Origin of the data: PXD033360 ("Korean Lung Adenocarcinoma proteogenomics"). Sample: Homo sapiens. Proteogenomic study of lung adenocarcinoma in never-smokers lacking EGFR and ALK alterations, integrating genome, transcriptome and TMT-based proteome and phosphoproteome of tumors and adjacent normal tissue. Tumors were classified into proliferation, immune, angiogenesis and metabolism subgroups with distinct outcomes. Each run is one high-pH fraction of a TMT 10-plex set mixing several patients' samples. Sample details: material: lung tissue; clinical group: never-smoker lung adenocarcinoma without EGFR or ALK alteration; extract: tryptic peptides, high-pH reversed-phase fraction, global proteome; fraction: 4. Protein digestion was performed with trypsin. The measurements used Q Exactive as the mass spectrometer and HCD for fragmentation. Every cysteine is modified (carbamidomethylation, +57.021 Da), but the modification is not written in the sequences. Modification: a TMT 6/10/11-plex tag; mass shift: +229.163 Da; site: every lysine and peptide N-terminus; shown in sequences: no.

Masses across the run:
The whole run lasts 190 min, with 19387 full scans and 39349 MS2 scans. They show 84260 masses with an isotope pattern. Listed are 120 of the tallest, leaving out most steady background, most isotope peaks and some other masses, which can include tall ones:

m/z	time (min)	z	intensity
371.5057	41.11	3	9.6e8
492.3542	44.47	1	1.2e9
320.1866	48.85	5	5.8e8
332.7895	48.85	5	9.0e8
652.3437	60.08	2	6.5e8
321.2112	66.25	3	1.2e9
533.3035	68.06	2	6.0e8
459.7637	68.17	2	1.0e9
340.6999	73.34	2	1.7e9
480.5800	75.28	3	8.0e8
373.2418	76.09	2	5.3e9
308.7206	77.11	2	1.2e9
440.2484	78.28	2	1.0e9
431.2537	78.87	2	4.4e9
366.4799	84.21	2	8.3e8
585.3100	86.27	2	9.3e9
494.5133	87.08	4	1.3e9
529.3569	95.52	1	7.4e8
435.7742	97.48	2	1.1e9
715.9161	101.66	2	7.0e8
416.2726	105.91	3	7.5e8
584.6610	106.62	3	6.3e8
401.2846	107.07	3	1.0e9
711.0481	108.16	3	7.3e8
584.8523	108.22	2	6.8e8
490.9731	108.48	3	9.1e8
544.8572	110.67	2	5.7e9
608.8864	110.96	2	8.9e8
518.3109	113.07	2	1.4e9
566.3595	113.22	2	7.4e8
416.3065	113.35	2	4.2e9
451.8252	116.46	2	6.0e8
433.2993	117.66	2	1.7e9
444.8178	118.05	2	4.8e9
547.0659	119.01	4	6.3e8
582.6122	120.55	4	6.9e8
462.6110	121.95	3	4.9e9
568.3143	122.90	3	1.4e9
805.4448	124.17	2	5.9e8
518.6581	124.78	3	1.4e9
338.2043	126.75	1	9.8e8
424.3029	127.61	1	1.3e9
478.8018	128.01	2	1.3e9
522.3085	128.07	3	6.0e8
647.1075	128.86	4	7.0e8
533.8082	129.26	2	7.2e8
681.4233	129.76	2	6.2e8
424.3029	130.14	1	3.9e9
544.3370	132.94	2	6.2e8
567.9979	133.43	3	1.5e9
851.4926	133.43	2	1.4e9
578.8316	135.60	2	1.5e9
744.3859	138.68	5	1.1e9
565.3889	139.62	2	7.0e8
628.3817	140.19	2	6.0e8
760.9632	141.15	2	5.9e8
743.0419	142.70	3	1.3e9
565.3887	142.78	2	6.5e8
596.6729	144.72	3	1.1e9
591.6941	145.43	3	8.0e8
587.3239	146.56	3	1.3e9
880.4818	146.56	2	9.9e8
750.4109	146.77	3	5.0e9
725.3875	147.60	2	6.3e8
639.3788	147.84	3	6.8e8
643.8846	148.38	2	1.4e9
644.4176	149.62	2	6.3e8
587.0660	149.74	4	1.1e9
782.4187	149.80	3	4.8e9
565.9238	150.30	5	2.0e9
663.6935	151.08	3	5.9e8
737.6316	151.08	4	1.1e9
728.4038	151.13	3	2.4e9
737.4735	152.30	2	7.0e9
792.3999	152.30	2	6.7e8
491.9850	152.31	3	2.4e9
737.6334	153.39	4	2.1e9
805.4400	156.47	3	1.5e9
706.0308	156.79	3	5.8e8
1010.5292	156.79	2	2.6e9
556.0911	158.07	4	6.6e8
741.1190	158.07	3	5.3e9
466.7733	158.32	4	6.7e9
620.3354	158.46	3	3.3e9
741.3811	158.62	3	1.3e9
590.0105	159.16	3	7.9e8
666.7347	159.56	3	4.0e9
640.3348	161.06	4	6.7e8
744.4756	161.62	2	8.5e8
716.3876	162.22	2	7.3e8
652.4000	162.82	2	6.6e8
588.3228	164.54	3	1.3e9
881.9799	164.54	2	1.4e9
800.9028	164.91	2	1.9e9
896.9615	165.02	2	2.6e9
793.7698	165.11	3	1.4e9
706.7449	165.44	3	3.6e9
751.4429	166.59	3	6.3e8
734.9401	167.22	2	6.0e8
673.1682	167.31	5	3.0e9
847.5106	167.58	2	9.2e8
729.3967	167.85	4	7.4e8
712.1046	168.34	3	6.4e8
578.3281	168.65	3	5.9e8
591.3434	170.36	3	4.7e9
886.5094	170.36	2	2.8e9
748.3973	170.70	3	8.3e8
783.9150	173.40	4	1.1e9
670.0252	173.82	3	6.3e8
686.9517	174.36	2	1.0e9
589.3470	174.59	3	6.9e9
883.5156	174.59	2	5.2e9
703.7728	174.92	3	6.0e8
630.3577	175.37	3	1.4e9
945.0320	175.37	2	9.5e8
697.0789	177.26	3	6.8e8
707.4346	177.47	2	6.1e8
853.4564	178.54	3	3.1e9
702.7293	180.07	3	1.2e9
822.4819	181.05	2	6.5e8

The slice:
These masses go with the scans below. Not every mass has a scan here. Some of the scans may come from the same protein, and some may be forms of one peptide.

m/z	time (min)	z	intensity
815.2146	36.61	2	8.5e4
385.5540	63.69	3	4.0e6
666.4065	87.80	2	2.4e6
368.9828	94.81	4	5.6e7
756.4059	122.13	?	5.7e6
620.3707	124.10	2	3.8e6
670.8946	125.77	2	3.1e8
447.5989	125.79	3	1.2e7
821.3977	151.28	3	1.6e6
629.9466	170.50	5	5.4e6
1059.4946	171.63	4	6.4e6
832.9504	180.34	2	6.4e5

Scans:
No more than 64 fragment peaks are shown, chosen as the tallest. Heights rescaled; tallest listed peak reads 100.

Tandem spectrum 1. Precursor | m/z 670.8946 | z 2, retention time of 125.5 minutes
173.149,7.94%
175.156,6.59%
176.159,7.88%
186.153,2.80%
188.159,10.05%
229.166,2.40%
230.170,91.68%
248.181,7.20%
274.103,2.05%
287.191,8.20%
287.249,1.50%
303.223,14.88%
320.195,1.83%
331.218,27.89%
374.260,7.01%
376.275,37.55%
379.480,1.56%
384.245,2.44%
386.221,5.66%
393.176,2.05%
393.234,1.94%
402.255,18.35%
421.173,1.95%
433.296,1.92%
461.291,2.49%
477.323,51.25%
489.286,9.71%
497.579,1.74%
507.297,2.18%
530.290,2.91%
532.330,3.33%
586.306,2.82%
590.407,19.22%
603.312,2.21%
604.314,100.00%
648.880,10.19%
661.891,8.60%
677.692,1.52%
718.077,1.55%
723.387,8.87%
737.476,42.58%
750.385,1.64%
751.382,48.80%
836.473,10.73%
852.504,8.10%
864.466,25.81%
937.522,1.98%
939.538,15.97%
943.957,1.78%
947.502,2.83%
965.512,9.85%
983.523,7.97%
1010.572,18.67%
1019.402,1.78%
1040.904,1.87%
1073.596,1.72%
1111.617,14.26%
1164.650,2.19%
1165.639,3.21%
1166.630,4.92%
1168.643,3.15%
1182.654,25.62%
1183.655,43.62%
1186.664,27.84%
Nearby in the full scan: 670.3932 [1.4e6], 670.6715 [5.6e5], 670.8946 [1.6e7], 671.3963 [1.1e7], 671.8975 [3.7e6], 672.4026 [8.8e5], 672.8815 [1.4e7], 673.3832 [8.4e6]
Candidate: TASDFITK
Estimated confidence: 99%
Matched peaks: y1 = 376.275, y2 = 477.323, y3 = 590.407, y4 = 737.476, y5 = 852.504, y6 = 939.538, y7 = 1010.572, b1 = 331.218, b2 = 402.255, b3 = 489.286, b4 = 604.314, b5 = 751.382, b6 = 864.466, b7 = 965.512, b2-H2O = 384.245, b4-H2O = 586.306, b7-H2O = 947.502, a1 = 303.223, a2 = 374.260, a3 = 461.291, a5 = 723.387, a6 = 836.473, a7 = 937.522, precursor-H2O 2+ = 661.891, ASD internal = 274.103, ASDF internal = 421.173, intact tag = 230.170

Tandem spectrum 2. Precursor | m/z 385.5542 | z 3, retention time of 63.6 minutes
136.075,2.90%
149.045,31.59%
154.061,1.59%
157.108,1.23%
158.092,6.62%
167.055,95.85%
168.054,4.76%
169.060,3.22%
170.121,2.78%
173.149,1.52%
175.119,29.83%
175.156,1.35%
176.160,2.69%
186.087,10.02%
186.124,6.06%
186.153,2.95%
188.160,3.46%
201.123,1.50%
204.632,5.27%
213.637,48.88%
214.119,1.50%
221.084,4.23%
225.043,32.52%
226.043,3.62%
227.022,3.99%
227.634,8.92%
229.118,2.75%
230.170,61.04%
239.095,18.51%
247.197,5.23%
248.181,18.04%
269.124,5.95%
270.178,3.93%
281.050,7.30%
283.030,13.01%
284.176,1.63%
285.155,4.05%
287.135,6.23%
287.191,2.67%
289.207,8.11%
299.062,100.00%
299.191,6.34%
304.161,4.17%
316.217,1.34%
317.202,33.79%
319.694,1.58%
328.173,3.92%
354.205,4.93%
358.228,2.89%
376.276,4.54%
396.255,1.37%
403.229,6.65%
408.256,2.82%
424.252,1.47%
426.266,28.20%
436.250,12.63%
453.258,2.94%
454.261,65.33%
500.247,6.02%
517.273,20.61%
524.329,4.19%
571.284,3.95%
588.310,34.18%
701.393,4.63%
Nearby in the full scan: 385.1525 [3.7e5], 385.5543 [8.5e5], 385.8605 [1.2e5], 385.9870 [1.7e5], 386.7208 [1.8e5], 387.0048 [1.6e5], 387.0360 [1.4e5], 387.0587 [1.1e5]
Candidate: SHIANVER
Estimated confidence: 99%
Matched peaks: y1 = 175.119, y2 = 304.161, y3 = 403.229, y4 = 517.273, y5 = 588.310, y6 = 701.393, b1 = 317.202, b2 = 454.261, b2 2+ = 227.634, b3 2+ = 284.176, b4 2+ = 319.694, y1-H2O = 157.108, y1-NH3 = 158.092, y2-NH3 = 287.135, y4-NH3 = 500.247, y5-NH3 = 571.284, b2-H2O = 436.250, a1 = 289.207, a2 = 426.266, ANV internal = 285.155, intact tag = 230.170

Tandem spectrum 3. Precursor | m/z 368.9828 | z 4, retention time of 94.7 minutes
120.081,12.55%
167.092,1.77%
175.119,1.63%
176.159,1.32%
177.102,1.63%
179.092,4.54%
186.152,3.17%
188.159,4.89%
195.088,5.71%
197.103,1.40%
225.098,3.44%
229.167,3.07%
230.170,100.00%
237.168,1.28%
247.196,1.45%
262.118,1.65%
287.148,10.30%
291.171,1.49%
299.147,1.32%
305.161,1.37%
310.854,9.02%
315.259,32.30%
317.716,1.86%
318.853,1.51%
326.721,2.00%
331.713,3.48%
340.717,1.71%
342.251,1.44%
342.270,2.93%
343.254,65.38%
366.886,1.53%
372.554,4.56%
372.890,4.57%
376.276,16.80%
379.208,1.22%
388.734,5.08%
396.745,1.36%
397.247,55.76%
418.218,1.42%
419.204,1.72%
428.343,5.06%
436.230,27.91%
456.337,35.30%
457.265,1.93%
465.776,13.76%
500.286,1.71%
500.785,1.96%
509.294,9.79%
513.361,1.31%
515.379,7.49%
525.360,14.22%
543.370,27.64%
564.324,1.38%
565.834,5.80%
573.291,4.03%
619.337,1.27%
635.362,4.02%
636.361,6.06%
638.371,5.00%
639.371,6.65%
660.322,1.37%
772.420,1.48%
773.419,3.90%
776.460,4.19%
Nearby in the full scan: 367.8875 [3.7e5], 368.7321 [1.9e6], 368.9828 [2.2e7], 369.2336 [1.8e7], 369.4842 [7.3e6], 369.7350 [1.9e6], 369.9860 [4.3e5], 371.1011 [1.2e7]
Candidate: ILSHGGFRK
Estimated confidence: 80%
Matched peaks: y1 = 376.276, y5 2+ = 397.247, y6 2+ = 465.776, y6 3+ = 310.854, y7 2+ = 509.294, y8 2+ = 565.834, b1 = 343.254, b2 = 456.337, b3 = 543.370, b4 2+ = 340.717, y6-NH3 2+ = 457.265, y7-H2O 2+ = 500.286, y7-NH3 2+ = 500.785, b3-H2O = 525.360, b4-H2O 2+ = 331.713, b6-H2O = 776.460, b6-H2O 2+ = 388.734, a1 = 315.259, a2 = 428.343, a3 = 515.379, HG-CO internal = 167.092, HG internal = 195.088, SH-CO internal = 197.103, SH internal = 225.098, GGF internal = 262.118, GGFR internal = 418.218, immonium F = 120.081, intact tag = 230.170

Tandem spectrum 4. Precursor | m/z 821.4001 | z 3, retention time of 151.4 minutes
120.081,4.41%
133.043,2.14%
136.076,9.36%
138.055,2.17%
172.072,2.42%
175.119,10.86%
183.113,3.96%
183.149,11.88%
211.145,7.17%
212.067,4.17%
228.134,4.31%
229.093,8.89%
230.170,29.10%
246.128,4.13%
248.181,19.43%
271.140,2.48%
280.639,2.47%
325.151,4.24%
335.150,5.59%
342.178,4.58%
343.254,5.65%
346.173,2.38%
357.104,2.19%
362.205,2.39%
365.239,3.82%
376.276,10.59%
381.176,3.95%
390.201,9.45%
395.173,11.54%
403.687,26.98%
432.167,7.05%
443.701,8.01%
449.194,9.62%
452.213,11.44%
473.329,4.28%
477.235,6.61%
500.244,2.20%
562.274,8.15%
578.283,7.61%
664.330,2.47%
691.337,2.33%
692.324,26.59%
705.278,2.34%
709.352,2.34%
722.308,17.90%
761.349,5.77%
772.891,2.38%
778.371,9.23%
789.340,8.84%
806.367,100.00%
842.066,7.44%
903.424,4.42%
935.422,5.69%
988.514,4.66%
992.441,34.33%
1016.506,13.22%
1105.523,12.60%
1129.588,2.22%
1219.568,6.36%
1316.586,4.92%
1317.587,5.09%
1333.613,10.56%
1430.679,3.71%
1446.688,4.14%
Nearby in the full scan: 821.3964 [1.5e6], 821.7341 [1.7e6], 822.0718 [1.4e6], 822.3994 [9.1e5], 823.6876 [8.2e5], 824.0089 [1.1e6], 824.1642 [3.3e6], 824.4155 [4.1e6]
Candidate: CSTNNPLLNNLGNVCINCR
Estimated confidence: 99%
Matched peaks: y1 = 175.119, y2 = 335.150, y3 = 449.194, y4 = 562.274, y5 = 722.308, y7 = 935.422, y8 = 992.441, y9 = 1105.523, y10 = 1219.568, y11 = 1333.613, y12 = 1446.688, b1 = 390.201, b2 = 477.235, b3 = 578.283, b4 = 692.324, b5 = 806.367, b6 = 903.424, b7 = 1016.506, b8 = 1129.588, y3-NH3 = 432.167, y5-NH3 = 705.278, y11-NH3 = 1316.586, b5-NH3 = 789.340, a1 = 362.205, a4 = 664.330, a5 = 778.371, a7 = 988.514, GN internal = 172.072, PL-CO internal = 183.149, PL internal = 211.145, LN internal = 228.134, NN internal = 229.093, GNV internal = 271.140, LNN internal = 342.178, immonium C(cam) = 133.043, intact tag = 230.170, y11-NH3 isotope = 1317.587

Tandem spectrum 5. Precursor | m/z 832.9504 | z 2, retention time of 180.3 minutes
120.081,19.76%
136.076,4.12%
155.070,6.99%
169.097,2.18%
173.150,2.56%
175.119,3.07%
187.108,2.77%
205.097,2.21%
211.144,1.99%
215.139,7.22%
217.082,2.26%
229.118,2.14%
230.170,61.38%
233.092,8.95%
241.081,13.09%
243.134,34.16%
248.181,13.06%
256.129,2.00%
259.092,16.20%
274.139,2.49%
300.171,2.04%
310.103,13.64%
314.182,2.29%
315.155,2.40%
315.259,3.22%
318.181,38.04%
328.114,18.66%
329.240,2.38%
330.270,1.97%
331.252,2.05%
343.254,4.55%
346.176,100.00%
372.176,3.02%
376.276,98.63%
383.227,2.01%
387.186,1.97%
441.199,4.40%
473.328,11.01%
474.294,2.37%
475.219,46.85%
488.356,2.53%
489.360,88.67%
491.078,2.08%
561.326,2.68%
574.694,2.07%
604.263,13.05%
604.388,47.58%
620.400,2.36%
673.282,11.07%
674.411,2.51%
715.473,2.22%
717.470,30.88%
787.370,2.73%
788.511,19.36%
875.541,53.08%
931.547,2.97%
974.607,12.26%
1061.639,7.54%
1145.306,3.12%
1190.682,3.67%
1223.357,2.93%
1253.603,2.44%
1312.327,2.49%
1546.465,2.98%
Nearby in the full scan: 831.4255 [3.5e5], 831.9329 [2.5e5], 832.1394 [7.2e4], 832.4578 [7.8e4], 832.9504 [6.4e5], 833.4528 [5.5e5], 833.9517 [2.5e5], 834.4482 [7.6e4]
Candidate: not identified

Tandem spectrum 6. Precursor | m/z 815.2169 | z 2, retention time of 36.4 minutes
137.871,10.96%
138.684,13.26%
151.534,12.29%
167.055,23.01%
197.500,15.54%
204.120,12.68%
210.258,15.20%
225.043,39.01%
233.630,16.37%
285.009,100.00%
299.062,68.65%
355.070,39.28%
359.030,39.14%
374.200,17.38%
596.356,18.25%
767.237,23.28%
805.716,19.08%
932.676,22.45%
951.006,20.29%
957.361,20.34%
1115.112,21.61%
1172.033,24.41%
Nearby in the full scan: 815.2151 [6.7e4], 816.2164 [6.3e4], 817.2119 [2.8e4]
Candidate: unassigned

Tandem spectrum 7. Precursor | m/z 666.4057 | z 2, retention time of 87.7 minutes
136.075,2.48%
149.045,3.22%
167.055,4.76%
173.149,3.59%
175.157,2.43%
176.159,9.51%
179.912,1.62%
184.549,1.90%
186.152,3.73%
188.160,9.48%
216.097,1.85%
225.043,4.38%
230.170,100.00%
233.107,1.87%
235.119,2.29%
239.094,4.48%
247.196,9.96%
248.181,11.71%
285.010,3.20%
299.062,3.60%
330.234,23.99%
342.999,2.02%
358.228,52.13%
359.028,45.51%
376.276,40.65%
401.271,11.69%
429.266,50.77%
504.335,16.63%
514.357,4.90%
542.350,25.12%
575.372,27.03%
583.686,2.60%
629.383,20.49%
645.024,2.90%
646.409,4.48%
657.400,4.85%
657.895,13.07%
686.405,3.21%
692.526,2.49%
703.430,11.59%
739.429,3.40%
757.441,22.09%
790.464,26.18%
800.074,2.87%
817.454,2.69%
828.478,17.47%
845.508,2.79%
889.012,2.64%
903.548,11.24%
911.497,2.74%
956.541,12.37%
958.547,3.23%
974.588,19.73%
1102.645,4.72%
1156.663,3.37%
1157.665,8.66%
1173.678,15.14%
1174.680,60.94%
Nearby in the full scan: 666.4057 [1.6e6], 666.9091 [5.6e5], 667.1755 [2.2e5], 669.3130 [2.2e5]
Candidate: QALSQAQK
Estimated confidence: 99%
Matched peaks: y1 = 376.276, y2 = 504.335, y3 = 575.372, y4 = 703.430, y5 = 790.464, y6 = 903.548, y7 = 974.588, b1 = 358.228, b2 = 429.266, b3 = 542.350, b4 = 629.383, b5 = 757.441, b6 = 828.478, b7 = 956.541, y4-NH3 = 686.405, b5-H2O = 739.429, a1 = 330.234, a2 = 401.271, a3 = 514.357, precursor-H2O 2+ = 657.400, precursor-NH3 2+ = 657.895, SQ internal = 216.097, intact tag = 230.170

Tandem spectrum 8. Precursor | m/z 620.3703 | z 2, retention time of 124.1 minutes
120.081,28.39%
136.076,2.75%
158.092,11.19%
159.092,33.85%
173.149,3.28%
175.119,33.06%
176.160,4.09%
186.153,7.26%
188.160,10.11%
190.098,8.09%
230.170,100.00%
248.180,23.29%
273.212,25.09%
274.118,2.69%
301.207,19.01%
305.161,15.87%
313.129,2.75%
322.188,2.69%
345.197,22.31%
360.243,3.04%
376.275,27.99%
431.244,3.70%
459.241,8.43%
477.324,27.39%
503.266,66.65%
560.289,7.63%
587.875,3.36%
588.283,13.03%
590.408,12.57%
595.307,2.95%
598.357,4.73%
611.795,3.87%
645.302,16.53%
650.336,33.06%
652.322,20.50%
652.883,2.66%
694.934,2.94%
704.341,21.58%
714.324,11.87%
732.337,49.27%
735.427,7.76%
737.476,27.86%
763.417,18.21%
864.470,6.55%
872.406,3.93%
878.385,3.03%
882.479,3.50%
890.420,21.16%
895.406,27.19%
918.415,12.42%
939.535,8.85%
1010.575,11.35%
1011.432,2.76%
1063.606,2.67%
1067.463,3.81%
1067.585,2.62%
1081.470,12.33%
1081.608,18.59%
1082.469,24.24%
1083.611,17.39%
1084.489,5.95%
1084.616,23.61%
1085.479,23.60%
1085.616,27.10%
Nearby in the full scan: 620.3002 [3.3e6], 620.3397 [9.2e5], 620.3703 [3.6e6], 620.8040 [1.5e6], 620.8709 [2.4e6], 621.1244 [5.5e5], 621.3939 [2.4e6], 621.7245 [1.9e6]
Relative to scan 1, this peptide measures about 101.05 Da lighter. Shared peaks include that scan's y1, y2, y3, y4 and y6. Shifted by that mass: scan 1's b2 to 301.207 (b1 here), b4 to 503.266 (b3 here), b5 to 650.336 (b4 here), b6 to 763.417 (b5 here), b7 to 864.470 (b6 here).
Candidate: ASDFITK
Estimated confidence: 95%
Matched peaks: y1 = 376.275, y2 = 477.324, y3 = 590.408, y4 = 737.476, y6 = 939.535, b1 = 301.207, b3 = 503.266, b4 = 650.336, b5 = 763.417, b6 = 864.470, a1 = 273.212, a2 = 360.243, a5 = 735.427, immonium F = 120.081, intact tag = 230.170

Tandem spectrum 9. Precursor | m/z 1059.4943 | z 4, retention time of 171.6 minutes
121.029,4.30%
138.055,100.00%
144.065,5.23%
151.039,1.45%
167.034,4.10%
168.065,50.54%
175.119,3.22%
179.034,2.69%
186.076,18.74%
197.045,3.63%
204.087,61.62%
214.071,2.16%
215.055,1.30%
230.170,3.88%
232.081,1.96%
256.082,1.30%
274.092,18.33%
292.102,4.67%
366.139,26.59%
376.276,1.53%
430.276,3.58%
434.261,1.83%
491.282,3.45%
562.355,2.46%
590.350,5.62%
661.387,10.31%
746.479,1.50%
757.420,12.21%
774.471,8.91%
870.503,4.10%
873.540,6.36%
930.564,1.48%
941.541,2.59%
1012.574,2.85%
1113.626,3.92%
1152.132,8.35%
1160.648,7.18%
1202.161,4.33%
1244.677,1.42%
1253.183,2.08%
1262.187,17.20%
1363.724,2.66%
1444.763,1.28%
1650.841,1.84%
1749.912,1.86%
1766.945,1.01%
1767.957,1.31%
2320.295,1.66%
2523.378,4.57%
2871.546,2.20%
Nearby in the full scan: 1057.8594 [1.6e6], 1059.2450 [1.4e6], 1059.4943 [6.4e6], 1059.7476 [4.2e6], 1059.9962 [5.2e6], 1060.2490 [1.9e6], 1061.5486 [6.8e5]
Candidate: GFGVAIVGN(+1913.68)YTAALPTEAALR selected as M+1
Estimated confidence: 90%
Matched peaks: y1 = 175.119, y4 = 430.276, y7 = 757.420, y8 = 870.503, y9 = 941.541, y10 = 1012.574, y11 = 1113.626, b2 = 434.261, b3 = 491.282, b4 = 590.350, b5 = 661.387, b6 = 774.471, b7 = 873.540, b8 = 930.564, a4 = 562.355, a6 = 746.479, HexNAc fragment = 138.055, HexNAc fragment = 144.065, HexNAc-2H2O = 168.065, HexNAc-H2O = 186.076, HexNAc = 204.087, NeuAc-H2O = 274.092, NeuAc = 292.102, HexHexNAc = 366.139, Y0 2+ = 1160.648, Y1 2+ = 1262.187, Y2 2+ = 1363.724, Y3 2+ = 1444.763, Y0 = 2320.295, Y1 = 2523.378, intact tag = 230.170

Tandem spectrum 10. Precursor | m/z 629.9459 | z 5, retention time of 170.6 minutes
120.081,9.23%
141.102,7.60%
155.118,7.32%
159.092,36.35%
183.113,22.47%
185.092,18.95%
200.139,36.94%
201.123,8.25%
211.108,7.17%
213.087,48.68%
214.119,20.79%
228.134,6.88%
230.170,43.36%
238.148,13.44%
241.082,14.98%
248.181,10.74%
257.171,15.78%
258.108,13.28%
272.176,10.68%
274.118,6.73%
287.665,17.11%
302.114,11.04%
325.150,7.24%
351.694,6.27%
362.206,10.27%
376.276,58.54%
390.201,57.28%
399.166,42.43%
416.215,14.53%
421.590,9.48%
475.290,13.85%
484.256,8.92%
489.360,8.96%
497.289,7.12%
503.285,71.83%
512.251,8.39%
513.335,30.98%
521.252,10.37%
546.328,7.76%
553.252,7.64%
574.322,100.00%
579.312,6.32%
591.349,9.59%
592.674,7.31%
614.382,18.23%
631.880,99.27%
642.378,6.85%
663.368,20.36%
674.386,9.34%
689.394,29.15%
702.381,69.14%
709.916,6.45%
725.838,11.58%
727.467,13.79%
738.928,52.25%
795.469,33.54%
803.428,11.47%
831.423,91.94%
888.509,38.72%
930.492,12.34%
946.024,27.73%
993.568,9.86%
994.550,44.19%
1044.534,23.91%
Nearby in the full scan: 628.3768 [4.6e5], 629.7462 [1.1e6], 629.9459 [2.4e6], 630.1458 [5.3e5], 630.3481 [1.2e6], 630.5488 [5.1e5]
Candidate: CLAQEVNIPDWIVDLRHELTHK selected as M+1
Estimated confidence: 99%
Matched peaks: y1 = 376.276, y2 = 513.335, y2 2+ = 257.171, y3 = 614.382, y4 = 727.467, y6 = 993.568, y6 2+ = 497.289, y8 2+ = 631.880, y8 3+ = 421.590, y9 2+ = 689.394, y10 2+ = 738.928, y11 2+ = 795.469, y12 2+ = 888.509, y12 3+ = 592.674, y13 2+ = 946.024, y14 2+ = 994.550, y14 3+ = 663.368, b1 = 390.201, b2 = 503.285, b3 = 574.322, b4 = 702.381, b5 = 831.423, b6 = 930.492, b7 = 1044.534, a1 = 362.206, a2 = 475.290, a3 = 546.328, a4 = 674.386, a5 = 803.428, PD-CO internal = 185.092, NI-CO internal = 200.139, PD internal = 213.087, VN internal = 214.119, NI internal = 228.134, QE internal = 258.108, DW-CO internal = 274.118, DW internal = 302.114, PDW internal = 399.166, IPDW internal = 512.251, immonium W = 159.092, intact tag = 230.170

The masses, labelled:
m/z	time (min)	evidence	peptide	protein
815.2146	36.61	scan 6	unknown	-
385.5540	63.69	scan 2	SHIANVER	GSN
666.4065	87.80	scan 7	QALSQAQK	TMF1
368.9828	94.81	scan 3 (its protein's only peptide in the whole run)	ILSHGGFRK (uncertain)	ILF2, if the peptide is right (rests on one peptide)
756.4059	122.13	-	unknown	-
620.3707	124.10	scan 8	ASDFITK	GSN
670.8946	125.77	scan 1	TASDFITK	GSN
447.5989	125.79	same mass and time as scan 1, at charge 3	TASDFITK	GSN
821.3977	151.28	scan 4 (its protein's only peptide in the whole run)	CSTNNPLLNNLGNVCINCR	IFT122 (rests on one peptide)
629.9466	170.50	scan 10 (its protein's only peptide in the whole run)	CLAQEVNIPDWIVDLRHELTHK selected as M+1	LAS1L (rests on one peptide)
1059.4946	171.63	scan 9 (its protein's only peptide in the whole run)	GFGVAIVGN(+1913.68)YTAALPTEAALR selected as M+1	PGLYRP2 (rests on one peptide)
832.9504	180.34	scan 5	unknown	-

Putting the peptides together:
- Scans 1, 2 and 8: 3 peptides of Gelsolin (GSN, P06396). These scans cover residues 361-368 and 412-419 of its 782 residues.